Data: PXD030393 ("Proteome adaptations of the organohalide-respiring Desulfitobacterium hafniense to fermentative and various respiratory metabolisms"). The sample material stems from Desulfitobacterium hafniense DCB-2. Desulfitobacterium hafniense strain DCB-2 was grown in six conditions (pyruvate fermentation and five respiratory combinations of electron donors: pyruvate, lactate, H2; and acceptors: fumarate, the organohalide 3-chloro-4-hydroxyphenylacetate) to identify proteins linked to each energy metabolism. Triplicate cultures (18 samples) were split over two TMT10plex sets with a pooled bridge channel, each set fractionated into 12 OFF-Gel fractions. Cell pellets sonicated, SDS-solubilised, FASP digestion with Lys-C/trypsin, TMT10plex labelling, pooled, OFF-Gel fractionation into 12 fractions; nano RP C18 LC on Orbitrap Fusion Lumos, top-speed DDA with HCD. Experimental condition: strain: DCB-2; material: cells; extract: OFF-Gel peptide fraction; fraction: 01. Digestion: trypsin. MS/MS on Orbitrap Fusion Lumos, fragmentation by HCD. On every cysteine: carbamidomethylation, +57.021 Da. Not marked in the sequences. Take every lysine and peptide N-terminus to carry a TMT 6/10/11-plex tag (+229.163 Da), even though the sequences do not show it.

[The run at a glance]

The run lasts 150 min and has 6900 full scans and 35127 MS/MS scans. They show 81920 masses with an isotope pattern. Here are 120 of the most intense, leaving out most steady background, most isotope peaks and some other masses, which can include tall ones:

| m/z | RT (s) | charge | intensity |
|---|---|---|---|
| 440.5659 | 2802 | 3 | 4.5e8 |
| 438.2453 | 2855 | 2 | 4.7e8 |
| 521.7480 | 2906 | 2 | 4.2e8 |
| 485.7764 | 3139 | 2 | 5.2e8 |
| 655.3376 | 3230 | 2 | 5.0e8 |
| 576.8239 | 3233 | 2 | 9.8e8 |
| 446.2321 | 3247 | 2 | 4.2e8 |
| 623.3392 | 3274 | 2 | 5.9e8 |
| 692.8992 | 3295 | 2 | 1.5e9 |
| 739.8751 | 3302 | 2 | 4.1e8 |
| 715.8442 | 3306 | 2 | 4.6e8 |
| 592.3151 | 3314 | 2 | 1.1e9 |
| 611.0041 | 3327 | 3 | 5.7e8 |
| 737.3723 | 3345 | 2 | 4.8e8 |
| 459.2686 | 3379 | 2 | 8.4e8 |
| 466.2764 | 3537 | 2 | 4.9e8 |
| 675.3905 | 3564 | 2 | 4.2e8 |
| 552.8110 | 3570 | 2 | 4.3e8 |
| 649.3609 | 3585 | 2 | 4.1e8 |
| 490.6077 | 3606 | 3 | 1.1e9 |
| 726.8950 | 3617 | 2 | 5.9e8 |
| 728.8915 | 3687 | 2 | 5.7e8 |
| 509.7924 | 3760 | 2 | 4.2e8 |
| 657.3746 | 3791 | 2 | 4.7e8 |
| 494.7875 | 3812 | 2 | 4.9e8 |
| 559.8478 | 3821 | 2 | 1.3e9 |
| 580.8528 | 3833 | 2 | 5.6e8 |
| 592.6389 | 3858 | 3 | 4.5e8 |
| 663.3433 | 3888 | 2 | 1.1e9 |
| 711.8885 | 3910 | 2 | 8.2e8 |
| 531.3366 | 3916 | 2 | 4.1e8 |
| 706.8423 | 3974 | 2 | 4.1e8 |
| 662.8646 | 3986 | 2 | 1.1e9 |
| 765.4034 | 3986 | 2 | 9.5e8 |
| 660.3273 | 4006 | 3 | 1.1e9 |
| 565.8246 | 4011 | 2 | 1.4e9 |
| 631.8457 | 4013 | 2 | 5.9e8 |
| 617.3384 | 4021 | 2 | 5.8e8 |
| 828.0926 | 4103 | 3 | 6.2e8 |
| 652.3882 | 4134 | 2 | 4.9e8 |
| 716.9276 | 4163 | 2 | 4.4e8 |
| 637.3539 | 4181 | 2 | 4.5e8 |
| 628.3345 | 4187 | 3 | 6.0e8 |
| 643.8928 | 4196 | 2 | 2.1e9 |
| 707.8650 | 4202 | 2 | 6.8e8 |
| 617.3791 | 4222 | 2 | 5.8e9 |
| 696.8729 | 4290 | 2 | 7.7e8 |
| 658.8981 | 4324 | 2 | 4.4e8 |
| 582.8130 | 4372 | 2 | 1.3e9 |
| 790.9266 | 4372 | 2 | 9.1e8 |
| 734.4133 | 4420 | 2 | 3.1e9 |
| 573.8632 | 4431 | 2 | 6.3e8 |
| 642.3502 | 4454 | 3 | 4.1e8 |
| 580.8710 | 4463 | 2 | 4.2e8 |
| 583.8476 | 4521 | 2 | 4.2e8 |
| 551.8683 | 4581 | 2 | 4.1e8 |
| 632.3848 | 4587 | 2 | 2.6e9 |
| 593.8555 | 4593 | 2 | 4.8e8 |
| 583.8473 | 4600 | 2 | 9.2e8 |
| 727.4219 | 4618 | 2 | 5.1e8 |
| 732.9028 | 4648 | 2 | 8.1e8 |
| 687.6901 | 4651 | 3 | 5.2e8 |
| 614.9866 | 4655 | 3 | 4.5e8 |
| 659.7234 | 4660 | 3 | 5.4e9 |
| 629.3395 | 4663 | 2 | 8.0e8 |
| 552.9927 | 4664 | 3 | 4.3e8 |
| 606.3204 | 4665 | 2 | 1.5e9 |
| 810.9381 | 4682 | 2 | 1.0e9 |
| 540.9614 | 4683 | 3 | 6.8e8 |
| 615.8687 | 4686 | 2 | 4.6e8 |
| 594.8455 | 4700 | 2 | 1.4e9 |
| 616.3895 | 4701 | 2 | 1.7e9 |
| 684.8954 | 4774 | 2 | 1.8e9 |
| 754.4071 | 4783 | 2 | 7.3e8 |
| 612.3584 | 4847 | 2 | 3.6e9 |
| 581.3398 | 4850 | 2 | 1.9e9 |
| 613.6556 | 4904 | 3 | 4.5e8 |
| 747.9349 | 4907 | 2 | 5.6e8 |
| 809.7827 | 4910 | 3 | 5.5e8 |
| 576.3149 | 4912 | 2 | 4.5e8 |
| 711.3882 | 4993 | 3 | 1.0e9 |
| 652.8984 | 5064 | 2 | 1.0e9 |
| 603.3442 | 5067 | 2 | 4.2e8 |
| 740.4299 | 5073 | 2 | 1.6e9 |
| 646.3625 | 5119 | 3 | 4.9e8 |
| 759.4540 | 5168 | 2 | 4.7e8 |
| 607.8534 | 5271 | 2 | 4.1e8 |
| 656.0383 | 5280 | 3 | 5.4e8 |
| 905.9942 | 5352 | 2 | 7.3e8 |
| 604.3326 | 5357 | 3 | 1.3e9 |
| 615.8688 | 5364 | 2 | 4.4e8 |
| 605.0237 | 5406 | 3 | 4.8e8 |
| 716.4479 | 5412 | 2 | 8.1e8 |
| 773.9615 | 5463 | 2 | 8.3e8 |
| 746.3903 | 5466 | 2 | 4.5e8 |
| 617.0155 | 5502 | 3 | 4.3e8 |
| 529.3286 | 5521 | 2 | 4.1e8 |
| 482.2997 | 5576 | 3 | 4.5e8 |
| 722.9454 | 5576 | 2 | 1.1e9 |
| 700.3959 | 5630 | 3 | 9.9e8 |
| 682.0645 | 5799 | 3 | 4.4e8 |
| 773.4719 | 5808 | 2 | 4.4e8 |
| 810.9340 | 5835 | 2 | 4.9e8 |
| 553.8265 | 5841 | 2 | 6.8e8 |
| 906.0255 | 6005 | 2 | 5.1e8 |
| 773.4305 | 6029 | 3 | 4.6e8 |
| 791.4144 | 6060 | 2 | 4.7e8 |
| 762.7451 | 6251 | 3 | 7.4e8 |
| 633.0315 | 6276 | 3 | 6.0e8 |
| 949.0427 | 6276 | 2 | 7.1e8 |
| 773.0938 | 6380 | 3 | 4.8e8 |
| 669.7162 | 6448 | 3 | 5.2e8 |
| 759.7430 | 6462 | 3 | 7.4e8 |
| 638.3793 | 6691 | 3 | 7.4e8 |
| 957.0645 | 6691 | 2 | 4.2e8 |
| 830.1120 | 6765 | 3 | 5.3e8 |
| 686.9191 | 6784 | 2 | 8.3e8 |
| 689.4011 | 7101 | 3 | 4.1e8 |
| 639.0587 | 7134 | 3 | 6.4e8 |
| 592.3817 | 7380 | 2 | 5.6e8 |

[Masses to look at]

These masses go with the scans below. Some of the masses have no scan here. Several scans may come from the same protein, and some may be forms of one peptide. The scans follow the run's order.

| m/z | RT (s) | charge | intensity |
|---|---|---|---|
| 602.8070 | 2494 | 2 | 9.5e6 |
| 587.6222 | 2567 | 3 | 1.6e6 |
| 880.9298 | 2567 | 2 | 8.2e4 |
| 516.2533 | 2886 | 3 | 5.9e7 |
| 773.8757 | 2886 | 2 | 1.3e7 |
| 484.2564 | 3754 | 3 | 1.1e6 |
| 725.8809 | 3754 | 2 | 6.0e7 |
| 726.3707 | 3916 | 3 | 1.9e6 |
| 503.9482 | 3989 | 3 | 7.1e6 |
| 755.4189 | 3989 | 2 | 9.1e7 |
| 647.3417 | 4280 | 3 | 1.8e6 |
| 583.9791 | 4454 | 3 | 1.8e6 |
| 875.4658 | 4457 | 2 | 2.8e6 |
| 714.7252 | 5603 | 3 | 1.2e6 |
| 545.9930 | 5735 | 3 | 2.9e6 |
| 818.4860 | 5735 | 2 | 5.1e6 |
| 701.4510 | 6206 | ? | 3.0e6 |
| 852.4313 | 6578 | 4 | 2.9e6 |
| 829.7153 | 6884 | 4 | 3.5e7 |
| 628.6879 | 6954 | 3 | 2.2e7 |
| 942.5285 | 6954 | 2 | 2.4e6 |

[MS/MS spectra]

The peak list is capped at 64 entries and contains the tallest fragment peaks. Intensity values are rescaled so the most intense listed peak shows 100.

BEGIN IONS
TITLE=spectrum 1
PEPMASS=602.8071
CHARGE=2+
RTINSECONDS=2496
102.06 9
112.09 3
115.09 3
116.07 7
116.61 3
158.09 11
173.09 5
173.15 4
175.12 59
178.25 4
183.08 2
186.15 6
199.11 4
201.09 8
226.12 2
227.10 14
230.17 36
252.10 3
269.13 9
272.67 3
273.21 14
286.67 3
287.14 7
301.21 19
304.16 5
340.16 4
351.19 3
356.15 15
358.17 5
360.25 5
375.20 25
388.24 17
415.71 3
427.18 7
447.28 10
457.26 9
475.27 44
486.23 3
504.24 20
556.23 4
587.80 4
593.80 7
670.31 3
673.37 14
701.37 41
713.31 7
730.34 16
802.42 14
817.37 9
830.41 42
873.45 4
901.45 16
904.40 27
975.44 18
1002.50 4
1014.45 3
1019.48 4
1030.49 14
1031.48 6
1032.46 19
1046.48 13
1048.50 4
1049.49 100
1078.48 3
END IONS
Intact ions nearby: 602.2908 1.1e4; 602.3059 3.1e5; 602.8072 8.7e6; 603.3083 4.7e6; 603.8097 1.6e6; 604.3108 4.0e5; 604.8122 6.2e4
Fragment ions: 102.06 [E immonium], 112.09 [R-NH3 immonium], 158.09 [y1-NH3], 173.09 [int. EA-CO], 175.12 [y1], 183.08 [int. EA-H2O], 199.11 [int. PE-CO], 201.09 [int. EA], 227.10 [int. PE], 230.17 [cleaved tag], 273.21 [a1], 287.14 [y2-NH3], 301.21 [b1], 304.16 [y2], 356.15 [int. PEE], 358.17 [y3-NH3], 360.25 [a2], 375.20 [y3], 388.24 [b2], 427.18 [int. PEEA], 447.28 [a3], 457.26 [b3-H2O], 475.27 [b3], 486.23 [y4-H2O], 504.24 [y4], 556.23 [int. PEEAE], 593.80 [parent-H2O^2], 673.37 [a5], 701.37 [b5], 713.31 [y6-NH3], 730.34 [y6], 802.42 [a6], 817.37 [y7], 830.41 [b6], 873.45 [a7], 901.45 [b7], 904.40 [y8], 1002.50 [a8], 1030.49 [b8]
Potential peptides: {"ASSPEEAER": 0.99}

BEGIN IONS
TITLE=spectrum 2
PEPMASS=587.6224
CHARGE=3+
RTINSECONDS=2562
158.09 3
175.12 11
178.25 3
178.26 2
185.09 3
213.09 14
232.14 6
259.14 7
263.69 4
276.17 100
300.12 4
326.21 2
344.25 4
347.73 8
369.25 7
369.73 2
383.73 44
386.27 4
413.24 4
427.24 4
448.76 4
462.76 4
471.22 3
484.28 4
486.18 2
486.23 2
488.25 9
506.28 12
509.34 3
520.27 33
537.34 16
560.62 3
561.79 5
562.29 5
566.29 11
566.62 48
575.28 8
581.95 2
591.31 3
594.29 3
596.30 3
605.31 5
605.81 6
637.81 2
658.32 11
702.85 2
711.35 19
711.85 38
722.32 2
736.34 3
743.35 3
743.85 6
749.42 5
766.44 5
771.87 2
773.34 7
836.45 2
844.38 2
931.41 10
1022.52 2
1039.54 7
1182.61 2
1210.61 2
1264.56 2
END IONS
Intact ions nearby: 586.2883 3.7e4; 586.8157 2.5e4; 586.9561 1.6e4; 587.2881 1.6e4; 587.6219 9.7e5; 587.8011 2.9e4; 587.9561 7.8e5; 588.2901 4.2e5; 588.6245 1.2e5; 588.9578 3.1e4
Fragment ions: 158.09 [y1-NH3], 175.12 [y1], 185.09 [int. SP], 213.09 [int. PD], 259.14 [y2-NH3], 276.17 [y2], 300.12 [int. PDS], 326.21 [b4^2], 383.73 [b5^2], 386.27 [b1], 427.24 [b6^2], 462.76 [b7^2], 471.22 [y4-NH3], 486.18 [int. PDSAD], 488.25 [y4], 520.27 [b8^2], 537.34 [b3-NH3], 566.29 [parent-CH4SO^3], 575.28 [y5], 581.95 [parent-NH3^3], 658.32 [y6-CH4SO], 722.32 [y6], 743.35 [b12^2], 749.42 [b5-NH3], 766.44 [b5], 773.34 [y7-CH4SO], 836.45 [b6-NH3], 844.38 [y8-CH4SO], 931.41 [y9-CH4SO], 1022.52 [b8-NH3], 1039.54 [b8]
Potential peptides: {"RPAPDSADM(+15.99)SPDTR": 0.99}

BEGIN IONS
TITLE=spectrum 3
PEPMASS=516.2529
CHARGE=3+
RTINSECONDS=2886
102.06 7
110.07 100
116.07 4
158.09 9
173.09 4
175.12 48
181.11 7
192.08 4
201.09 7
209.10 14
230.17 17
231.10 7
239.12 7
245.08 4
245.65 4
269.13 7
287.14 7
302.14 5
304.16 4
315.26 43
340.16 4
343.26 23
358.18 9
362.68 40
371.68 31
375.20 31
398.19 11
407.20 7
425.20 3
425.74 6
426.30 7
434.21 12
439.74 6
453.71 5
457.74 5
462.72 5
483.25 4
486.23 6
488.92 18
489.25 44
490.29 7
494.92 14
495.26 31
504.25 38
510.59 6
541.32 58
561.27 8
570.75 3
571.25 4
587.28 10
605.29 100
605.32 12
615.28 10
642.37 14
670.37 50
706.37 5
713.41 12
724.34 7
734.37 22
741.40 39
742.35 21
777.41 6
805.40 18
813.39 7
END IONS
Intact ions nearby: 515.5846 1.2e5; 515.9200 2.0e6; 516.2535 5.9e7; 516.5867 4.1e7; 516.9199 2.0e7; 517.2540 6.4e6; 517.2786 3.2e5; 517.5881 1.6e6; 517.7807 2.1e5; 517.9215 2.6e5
Fragment ions: 102.06 [E immonium], 110.07 [H immonium], 158.09 [y1-NH3], 173.09 [int. EA-CO], 175.12 [y1], 181.11 [int. AH-CO], 201.09 [int. EA], 209.10 [int. AH], 230.17 [cleaved tag], 231.10 [int. TE], 239.12 [int. HT], 245.08 [int. DE], 287.14 [y2-NH3], 302.14 [int. TEA], 304.16 [y2], 315.26 [a1], 343.26 [b1], 358.18 [y3-NH3], 362.68 [y6-H2O^2], 371.68 [y6^2], 375.20 [y3], 398.19 [y7-H2O^2], 407.20 [y7^2], 426.30 [b2-CH4SO], 462.72 [y8-H2O^2], 486.23 [y4-H2O], 490.29 [b2], 494.92 [parent-CH4SO^3], 504.25 [y4], 541.32 [b3-CH4SO], 587.28 [y5-H2O], 605.29 [y5], 605.32 [b3], 670.37 [b4-CH4SO], 706.37 [a4], 724.34 [y6-H2O], 734.37 [b4], 741.40 [b5-CH4SO], 742.35 [y6], 777.41 [a5], 805.40 [b5], 813.39 [y7]
Potential peptides: {"IM(+15.99)DEAHTEAER": 0.99}

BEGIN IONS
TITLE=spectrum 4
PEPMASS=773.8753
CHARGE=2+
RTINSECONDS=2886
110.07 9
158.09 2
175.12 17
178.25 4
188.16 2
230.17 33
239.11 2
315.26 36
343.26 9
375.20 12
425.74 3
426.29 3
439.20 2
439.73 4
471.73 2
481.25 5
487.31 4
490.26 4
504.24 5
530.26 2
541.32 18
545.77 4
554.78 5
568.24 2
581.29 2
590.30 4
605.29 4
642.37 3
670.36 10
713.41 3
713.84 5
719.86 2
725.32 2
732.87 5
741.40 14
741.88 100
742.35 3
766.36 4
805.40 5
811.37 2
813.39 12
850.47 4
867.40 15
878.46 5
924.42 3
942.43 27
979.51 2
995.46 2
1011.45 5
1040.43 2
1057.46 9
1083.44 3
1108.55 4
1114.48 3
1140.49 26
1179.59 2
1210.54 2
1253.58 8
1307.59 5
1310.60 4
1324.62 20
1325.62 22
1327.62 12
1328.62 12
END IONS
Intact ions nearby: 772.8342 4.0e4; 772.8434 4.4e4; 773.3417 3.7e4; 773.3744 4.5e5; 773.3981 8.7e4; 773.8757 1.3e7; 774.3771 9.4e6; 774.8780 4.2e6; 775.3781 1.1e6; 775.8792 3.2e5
Same neutral mass as scan 3, at another charge and at about the same time. The peaks in common include scan 3's b1, b5, y1, y3, y4, y5, y6 and y7.
Fragment ions: 110.07 [H immonium], 158.09 [y1-NH3], 175.12 [y1], 230.17 [cleaved tag], 315.26 [a1], 343.26 [b1], 375.20 [y3], 426.29 [b2-CH4SO], 439.20 [int. EAHT], 471.73 [b6^2], 504.24 [y4], 541.32 [b3-CH4SO], 605.29 [y5], 670.36 [b4-CH4SO], 725.32 [y6-NH3], 741.40 [b5-CH4SO], 741.88 [parent-CH4SO^2], 742.35 [y6], 805.40 [b5], 813.39 [y7], 878.46 [b6-CH4SO], 924.42 [y8-H2O], 942.43 [y8], 979.51 [b7-CH4SO], 1040.43 [y9-NH3], 1057.46 [y9], 1108.55 [b8-CH4SO], 1140.49 [y10-CH4SO], 1179.59 [b9-CH4SO]
Potential peptides: {"IM(+15.99)DEAHTEAER": 0.99}

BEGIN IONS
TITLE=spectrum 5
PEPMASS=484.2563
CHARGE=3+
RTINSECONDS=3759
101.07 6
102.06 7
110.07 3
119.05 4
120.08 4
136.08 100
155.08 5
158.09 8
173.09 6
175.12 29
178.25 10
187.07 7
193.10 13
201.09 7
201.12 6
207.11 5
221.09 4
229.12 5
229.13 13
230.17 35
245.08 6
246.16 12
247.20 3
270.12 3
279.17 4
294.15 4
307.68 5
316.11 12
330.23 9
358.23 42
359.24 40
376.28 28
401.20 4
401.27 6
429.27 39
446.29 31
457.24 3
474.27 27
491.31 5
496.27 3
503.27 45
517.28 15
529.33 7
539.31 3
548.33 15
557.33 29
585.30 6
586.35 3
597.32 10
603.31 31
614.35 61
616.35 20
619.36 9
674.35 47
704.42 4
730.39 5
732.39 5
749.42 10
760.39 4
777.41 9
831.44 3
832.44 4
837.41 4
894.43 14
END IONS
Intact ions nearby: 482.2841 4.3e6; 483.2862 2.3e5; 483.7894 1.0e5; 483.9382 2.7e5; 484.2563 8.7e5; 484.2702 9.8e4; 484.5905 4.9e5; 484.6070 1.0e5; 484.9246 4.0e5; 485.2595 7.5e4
Fragment ions: 101.07 [Q immonium], 102.06 [E immonium], 136.08 [Y immonium], 158.09 [y1-NH3], 173.09 [int. AE-CO], 175.12 [y1], 193.10 [int. GY-CO], 201.09 [int. AE], 201.12 [int. DI-CO], 221.09 [int. GY], 229.12 [int. DI], 229.13 [y2-NH3], 230.17 [cleaved tag], 245.08 [int. ED], 246.16 [y2], 316.11 [int. AED], 330.23 [a1], 358.23 [b1], 359.24 [y3], 401.27 [a2], 429.27 [b2], 457.24 [y4-NH3], 474.27 [y4], 529.33 [a3], 557.33 [b3], 585.30 [y5-H2O], 586.35 [a4], 597.32 [b4-NH3], 603.31 [y5], 614.35 [b4], 674.35 [y6], 749.42 [a5], 760.39 [b5-NH3], 777.41 [b5], 837.41 [y7], 894.43 [y8]
Potential peptides: {"QAQGYAEDIAR": 0.99}

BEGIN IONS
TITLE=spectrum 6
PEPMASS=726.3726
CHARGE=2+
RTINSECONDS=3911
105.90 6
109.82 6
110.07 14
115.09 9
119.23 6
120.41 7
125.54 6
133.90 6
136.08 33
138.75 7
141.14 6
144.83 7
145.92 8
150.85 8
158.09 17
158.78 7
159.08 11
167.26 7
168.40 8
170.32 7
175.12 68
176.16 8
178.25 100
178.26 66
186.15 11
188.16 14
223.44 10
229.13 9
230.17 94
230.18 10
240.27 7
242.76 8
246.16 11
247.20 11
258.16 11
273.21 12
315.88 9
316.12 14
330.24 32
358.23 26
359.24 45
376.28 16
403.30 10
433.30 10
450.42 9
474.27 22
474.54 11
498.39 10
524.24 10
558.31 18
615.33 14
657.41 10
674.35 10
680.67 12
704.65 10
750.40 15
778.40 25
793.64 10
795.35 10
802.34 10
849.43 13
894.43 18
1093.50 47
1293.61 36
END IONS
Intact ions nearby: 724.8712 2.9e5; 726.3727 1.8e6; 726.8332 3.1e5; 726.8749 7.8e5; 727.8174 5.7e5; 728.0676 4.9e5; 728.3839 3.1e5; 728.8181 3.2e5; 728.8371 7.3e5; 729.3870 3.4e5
Relative to scan 5, this peptide measures about 0.98 Da heavier. Recurring here: scan 5's b1, y1, y2, y3, y4, y6 and y8. Shifted by that mass: that scan's b3 to 558.31, b4 to 615.33, b5 to 778.40.
Fragment ions: 136.08 [Y immonium], 158.09 [y1-NH3], 175.12 [y1], 229.13 [y2-NH3], 230.17 [cleaved tag], 246.16 [y2], 316.12 [int. AED], 330.24 [a1], 358.23 [b1], 359.24 [y3], 474.27 [y4], 558.31 [b3], 615.33 [b4], 674.35 [y6], 750.40 [a5], 778.40 [b5], 849.43 [b6], 894.43 [y8], 1093.50 [b8]
Potential peptides: {"QAQ(+0.98)GYAEDIAR": 0.98}

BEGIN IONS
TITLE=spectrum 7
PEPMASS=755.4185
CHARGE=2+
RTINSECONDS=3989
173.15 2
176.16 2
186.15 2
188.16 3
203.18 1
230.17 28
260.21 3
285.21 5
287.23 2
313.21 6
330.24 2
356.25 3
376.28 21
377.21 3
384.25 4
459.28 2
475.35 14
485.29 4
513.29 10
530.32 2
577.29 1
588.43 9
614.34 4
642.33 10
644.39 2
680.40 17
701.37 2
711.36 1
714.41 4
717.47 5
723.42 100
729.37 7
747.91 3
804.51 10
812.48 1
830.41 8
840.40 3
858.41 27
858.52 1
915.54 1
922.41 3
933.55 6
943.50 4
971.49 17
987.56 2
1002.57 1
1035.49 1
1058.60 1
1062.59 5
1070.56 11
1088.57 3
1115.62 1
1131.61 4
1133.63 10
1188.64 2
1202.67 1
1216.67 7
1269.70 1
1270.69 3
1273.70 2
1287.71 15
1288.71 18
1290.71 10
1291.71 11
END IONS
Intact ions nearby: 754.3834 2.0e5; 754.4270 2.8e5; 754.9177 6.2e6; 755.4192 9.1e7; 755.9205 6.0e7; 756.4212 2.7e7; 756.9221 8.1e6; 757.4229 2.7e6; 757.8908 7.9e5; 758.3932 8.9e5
Fragment ions: 230.17 [cleaved tag], 376.28 [y1], 377.21 [b1], 384.25 [b2-CH4SO], 475.35 [y2], 513.29 [b3-CH4SO], 577.29 [b3], 588.43 [y3], 642.33 [b4-CH4SO], 717.47 [y4], 723.42 [parent-CH4SO^2], 729.37 [b5-CH4SO], 804.51 [y5], 858.41 [b6-CH4SO], 915.54 [y6-H2O], 922.41 [b6], 933.55 [y6], 971.49 [b7-CH4SO], 1035.49 [b7], 1062.59 [y7], 1070.56 [b8-CH4SO], 1115.62 [y8-H2O], 1133.63 [y8]
Potential peptides: {"M(+15.99)AEESEIVK": 0.99}

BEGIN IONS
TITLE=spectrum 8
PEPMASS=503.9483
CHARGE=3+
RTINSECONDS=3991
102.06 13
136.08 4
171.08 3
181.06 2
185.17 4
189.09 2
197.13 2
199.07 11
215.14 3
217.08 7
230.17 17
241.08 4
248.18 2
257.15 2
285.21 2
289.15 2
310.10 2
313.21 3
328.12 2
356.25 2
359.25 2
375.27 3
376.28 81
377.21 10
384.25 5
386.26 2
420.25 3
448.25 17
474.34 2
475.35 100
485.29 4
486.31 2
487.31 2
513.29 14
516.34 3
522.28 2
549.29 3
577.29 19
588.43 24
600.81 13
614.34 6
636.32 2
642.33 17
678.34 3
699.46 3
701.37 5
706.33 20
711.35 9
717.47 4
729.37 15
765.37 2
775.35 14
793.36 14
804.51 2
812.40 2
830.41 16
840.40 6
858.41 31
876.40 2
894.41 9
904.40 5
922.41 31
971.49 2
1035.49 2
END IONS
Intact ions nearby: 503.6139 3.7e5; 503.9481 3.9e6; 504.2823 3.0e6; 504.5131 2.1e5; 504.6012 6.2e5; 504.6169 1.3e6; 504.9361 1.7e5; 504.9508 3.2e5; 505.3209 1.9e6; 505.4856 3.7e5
The same neutral mass as scan 7, in a different charge state and at about the same time. The peaks in common include that scan's b3, b6, b7, y1, y2, y3, y4 and y5.
Fragment ions: 102.06 [E immonium], 189.09 [int. ES-CO], 199.07 [int. ES-H2O], 217.08 [int. ES], 230.17 [cleaved tag], 359.25 [y1-NH3], 376.28 [y1], 377.21 [b1], 384.25 [b2-CH4SO], 420.25 [a2], 448.25 [b2], 475.35 [y2], 513.29 [b3-CH4SO], 549.29 [a3], 577.29 [b3], 588.43 [y3], 642.33 [b4-CH4SO], 678.34 [a4], 699.46 [y4-H2O], 706.33 [b4], 717.47 [y4], 729.37 [b5-CH4SO], 765.37 [a5], 775.35 [b5-H2O], 793.36 [b5], 804.51 [y5], 858.41 [b6-CH4SO], 894.41 [a6], 904.40 [b6-H2O], 922.41 [b6], 971.49 [b7-CH4SO], 1035.49 [b7]
Potential peptides: {"M(+15.99)AEESEIVK": 0.99}

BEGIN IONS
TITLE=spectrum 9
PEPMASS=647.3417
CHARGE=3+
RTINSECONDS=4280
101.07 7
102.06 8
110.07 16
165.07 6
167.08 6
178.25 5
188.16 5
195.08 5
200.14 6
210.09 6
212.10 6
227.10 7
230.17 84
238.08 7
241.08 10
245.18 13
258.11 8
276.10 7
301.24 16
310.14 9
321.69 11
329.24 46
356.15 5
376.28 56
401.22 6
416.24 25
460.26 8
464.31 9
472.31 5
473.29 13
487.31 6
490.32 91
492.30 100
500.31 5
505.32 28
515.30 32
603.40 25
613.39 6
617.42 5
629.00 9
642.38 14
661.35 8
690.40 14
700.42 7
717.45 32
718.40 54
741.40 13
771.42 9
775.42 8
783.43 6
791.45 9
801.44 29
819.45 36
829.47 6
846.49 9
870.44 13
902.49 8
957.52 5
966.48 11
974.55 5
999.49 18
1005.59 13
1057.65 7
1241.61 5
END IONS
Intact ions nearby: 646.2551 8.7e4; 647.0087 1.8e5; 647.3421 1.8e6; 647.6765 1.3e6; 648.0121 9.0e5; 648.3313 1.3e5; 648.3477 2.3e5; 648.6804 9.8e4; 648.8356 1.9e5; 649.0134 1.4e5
Fragment ions: none
Potential peptides: unidentified
Some peaks fit a peptide that may have been co-isolated: VYPETM(+15.99)QENINK (3+), giving 376.28 [y1], 490.32 [y2], 492.30 [b2], 603.40 [y3], 717.45 [y4], 718.40 [b4], 819.45 [b5], 846.49 [y5], 966.48 [b6], 974.55 [y6]

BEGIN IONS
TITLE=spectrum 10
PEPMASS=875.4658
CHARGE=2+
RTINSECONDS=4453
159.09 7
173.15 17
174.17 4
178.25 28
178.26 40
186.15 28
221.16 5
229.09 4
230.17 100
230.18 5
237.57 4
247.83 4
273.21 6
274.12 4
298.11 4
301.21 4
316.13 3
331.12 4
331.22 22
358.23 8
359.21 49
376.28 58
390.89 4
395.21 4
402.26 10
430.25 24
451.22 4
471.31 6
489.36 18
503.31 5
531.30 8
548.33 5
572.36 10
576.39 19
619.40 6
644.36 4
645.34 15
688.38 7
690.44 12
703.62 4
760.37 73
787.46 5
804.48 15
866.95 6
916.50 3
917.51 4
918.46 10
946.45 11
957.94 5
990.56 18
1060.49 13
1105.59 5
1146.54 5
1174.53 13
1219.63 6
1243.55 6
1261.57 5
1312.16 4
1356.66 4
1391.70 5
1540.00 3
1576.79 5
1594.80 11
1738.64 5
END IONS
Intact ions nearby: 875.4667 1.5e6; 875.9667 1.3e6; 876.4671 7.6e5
Fragment ions: 159.09 [W immonium], 229.09 [int. NN], 230.17 [cleaved tag], 298.11 [int. NNS-H2O], 316.13 [int. NNS], 331.12 [int. TND], 331.22 [a1], 359.21 [b1], 376.28 [y1], 402.26 [a2], 430.25 [b2], 489.36 [y2], 503.31 [a3], 531.30 [b3], 576.39 [y3], 645.34 [b4], 690.44 [y4], 760.37 [b5], 787.46 [y5-NH3], 804.48 [y5], 866.95 [parent-NH3^2], 918.46 [a6], 946.45 [b6], 990.56 [y6], 1060.49 [b7], 1105.59 [y7], 1146.54 [a8], 1174.53 [b8], 1219.63 [y8], 1243.55 [b9-H2O], 1261.57 [b9], 1391.70 [y10]
Potential peptides: {"EATNDWNNSLK": 0.99}

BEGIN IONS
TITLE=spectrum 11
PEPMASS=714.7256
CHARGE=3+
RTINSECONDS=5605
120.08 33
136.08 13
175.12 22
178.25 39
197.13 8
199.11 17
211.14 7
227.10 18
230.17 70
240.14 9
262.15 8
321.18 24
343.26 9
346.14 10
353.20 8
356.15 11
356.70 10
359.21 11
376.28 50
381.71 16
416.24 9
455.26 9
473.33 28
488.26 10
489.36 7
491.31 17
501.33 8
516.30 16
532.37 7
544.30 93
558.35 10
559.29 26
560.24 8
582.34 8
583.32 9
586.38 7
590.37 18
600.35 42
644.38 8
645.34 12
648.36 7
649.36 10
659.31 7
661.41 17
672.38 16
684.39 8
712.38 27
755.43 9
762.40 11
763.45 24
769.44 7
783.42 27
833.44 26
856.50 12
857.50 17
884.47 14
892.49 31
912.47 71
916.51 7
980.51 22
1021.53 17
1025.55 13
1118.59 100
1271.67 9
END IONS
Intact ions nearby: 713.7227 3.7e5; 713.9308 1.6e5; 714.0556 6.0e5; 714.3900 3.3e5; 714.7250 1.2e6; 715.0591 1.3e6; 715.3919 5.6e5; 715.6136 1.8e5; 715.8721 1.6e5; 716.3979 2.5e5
Fragment ions: 120.08 [F immonium], 230.17 [cleaved tag], 376.28 [y1], 491.31 [y2], 558.35 [b3], 590.37 [y3], 644.38 [y4-NH3], 661.41 [y4], 762.40 [b5], 769.44 [b6-CH4SO], 833.44 [b6], 916.51 [b7-CH4SO], 980.51 [b7]
Potential peptides: {"TNLM(+15.99)GAFVVDSTAVDK": 0.99}

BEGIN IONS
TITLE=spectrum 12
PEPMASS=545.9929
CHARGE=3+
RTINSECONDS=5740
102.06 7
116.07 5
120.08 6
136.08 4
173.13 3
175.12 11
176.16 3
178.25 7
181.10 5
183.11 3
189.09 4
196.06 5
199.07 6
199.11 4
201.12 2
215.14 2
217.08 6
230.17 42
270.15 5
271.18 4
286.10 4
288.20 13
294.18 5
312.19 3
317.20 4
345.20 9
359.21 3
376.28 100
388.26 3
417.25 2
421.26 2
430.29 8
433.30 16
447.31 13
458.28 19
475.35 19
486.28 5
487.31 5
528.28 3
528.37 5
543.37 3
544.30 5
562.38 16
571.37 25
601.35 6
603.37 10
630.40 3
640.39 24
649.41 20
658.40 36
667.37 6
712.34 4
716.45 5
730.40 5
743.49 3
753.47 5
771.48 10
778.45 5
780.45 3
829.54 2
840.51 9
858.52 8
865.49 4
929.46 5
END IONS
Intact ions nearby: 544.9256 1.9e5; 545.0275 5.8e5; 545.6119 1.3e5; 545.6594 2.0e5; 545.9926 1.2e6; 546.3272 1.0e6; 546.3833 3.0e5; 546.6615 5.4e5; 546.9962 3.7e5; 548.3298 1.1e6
Fragment ions: 102.06 [E immonium], 173.13 [int. LS-CO], 183.11 [int. LS-H2O], 189.09 [int. SE-CO], 199.07 [int. SE-H2O], 201.12 [int. LS], 217.08 [int. SE], 230.17 [cleaved tag], 317.20 [a1], 345.20 [b1], 376.28 [y1], 430.29 [a2], 458.28 [b2], 475.35 [y2], 543.37 [a3], 562.38 [y3], 571.37 [b3], 630.40 [a4], 640.39 [b4-H2O], 649.41 [y4], 658.40 [b4], 743.49 [a5], 753.47 [b5-H2O], 771.48 [b5], 778.45 [y5], 840.51 [b6-H2O], 858.52 [b6], 865.49 [y6]
Potential peptides: {"DLLSLSESSVK": 0.99}

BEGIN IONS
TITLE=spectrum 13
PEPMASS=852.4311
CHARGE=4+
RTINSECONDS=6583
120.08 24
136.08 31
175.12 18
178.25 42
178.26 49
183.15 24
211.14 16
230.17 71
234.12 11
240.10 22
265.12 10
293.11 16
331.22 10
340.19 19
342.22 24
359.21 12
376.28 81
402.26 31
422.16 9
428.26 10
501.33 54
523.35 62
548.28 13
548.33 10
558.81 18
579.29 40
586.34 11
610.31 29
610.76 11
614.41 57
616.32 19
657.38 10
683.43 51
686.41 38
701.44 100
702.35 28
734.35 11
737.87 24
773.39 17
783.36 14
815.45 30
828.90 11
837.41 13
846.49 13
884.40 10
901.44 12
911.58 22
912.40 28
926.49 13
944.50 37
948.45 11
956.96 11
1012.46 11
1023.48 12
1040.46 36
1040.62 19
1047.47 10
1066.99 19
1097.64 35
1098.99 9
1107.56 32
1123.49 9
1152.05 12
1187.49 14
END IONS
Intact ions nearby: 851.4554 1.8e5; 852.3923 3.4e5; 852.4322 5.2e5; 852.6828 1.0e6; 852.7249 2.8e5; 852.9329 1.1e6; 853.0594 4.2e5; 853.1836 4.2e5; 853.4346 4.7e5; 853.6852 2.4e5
Fragment ions: none
Potential peptides: no reliable match

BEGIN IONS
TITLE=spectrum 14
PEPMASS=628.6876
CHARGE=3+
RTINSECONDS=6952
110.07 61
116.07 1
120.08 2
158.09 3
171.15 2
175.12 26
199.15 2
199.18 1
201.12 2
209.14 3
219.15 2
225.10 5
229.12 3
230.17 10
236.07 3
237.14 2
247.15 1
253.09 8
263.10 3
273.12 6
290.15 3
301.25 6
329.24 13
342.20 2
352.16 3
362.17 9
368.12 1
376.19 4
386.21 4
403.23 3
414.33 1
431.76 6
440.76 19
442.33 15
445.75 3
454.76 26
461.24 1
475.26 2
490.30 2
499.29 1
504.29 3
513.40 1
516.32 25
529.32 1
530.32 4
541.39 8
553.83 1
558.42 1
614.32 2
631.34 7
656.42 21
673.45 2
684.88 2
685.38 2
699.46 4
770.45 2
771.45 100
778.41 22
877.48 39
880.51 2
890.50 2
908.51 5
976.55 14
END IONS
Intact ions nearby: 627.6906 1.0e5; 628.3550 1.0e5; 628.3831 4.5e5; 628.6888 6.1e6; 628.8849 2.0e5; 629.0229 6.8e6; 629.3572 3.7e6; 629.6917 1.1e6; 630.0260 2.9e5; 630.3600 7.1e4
Fragment ions: 110.07 [H immonium], 120.08 [F immonium], 158.09 [y1-NH3], 171.15 [int. VV-CO], 175.12 [y1], 199.15 [int. VV], 201.12 [int. DL-CO], 209.14 [int. HV-CO], 219.15 [int. VF-CO], 225.10 [int. DH-CO], 229.12 [int. DL], 230.17 [cleaved tag], 237.14 [int. HV], 247.15 [int. VF], 253.09 [int. DH], 263.10 [int. FD], 273.12 [y2-NH3], 290.15 [y2], 301.25 [a1], 329.24 [b1], 342.20 [int. DLL], 352.16 [int. DHV], 362.17 [int. VFD], 368.12 [int. DDH], 376.19 [int. FDL], 386.21 [y3-NH3], 403.23 [y3], 414.33 [a2], 442.33 [b2], 445.75 [b6-H2O^2], 454.76 [b6^2], 461.24 [int. VVFD], 475.26 [int. VFDL], 499.29 [y4-NH3], 504.29 [b7^2], 513.40 [a3], 516.32 [y4], 541.39 [b3], 553.83 [b8^2], 614.32 [y5-NH3], 631.34 [y5], 656.42 [b4], 684.88 [b10^2], 685.38 [b10^2+i], 771.45 [b5], 778.41 [y6], 877.48 [y7], 880.51 [a6], 890.50 [b6-H2O], 908.51 [b6], 976.55 [y8]
Potential peptides: {"VLVDDHVVFDLLDR": 0.99}

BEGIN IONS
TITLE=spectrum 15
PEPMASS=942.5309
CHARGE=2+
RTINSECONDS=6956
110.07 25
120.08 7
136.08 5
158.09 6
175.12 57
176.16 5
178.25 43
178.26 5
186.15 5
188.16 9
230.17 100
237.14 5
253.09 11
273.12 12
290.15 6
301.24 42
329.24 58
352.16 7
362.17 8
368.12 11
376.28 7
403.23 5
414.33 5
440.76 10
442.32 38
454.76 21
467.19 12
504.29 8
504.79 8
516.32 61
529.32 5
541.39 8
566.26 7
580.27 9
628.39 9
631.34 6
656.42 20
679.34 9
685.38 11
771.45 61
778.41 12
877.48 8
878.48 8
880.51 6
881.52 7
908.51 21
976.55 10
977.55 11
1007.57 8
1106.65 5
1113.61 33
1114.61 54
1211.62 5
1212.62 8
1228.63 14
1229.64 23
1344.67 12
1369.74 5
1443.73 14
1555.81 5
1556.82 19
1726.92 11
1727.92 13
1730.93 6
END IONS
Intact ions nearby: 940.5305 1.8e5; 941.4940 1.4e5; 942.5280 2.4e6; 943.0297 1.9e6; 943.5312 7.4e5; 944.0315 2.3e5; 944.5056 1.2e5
Same neutral mass as scan 14, in a different charge state and at about the same time. Shared peaks include scan 14's y1, y2, y3, y4, y5, y6, y7 and y8.
Fragment ions: 110.07 [H immonium], 120.08 [F immonium], 158.09 [y1-NH3], 175.12 [y1], 230.17 [cleaved tag], 237.14 [int. HV], 253.09 [int. DH], 273.12 [y2-NH3], 290.15 [y2], 301.24 [a1], 329.24 [b1], 352.16 [int. DHV], 362.17 [int. VFD], 368.12 [int. DDH], 403.23 [y3], 414.33 [a2], 442.32 [b2], 467.19 [int. VDDH], 504.29 [b7^2], 504.79 [b7^2+i], 516.32 [y4], 541.39 [b3], 631.34 [y5], 656.42 [b4], 771.45 [b5], 778.41 [y6], 877.48 [y7], 878.48 [y7+i], 880.51 [a6], 908.51 [b6], 976.55 [y8], 977.55 [y8+i], 1007.57 [b7], 1106.65 [b8], 1113.61 [y9], 1228.63 [y10], 1555.81 [y13]
Potential peptides: {"VLVDDHVVFDLLDR": 0.99}

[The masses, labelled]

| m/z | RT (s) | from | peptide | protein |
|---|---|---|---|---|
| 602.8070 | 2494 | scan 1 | ASSPEEAER | Uncharacterized protein (B8G1C9) |
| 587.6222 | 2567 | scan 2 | RPAPDSADM(+15.99)SPDTR | Uncharacterized protein (B8G2E5) |
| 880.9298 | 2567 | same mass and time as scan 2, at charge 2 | RPAPDSADM(+15.99)SPDTR | Uncharacterized protein (B8G2E5) |
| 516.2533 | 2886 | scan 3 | IM(+15.99)DEAHTEAER | ATPase (B8FRT5) |
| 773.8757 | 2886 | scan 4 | IM(+15.99)DEAHTEAER | ATPase (B8FRT5) |
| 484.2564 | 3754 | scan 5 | QAQGYAEDIAR | ATPase (B8FRT5) |
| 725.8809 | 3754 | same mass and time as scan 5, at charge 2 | QAQGYAEDIAR | ATPase (B8FRT5) |
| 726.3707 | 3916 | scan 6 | QAQ(+0.98)GYAEDIAR | ATPase (B8FRT5) |
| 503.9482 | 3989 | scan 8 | M(+15.99)AEESEIVK | ATPase (B8FRT5) |
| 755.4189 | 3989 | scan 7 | M(+15.99)AEESEIVK | ATPase (B8FRT5) |
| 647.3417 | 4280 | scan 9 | not assigned | - |
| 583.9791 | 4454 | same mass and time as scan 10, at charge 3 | EATNDWNNSLK | Uncharacterized protein (B8G1C9) |
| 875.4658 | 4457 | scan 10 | EATNDWNNSLK | Uncharacterized protein (B8G1C9) |
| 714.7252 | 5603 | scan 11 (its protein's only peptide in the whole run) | TNLM(+15.99)GAFVVDSTAVDK | Transcriptional regulator, XRE family (B8FZM0) (rests on one peptide) |
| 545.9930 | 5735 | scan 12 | DLLSLSESSVK | Uncharacterized protein (B8G2E5) |
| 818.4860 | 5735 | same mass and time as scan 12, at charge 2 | DLLSLSESSVK | Uncharacterized protein (B8G2E5) |
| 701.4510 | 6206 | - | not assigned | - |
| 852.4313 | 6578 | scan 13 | not assigned | - |
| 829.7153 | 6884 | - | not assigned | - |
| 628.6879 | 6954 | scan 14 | VLVDDHVVFDLLDR | ATPase (B8FRT5) |
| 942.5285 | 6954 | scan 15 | VLVDDHVVFDLLDR | ATPase (B8FRT5) |

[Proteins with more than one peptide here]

- Scans 1 and 10: 2 peptides of Uncharacterized protein (Dhaf_3159, B8G1C9). These scans cover residues 76-84 and 141-151 of its 232 residues.
- Scans 2 and 12: 2 peptides of Uncharacterized protein (Dhaf_3277, B8G2E5). These scans cover residues 260-270 and 419-432 of its 437 residues.
- Scans 3, 4, 5, 6, 7, 8, 14 and 15: 4 peptides of ATPase (Dhaf_3829, B8FRT5). These scans cover residues 36-49, 71-81 and 93-112 of its 177 residues.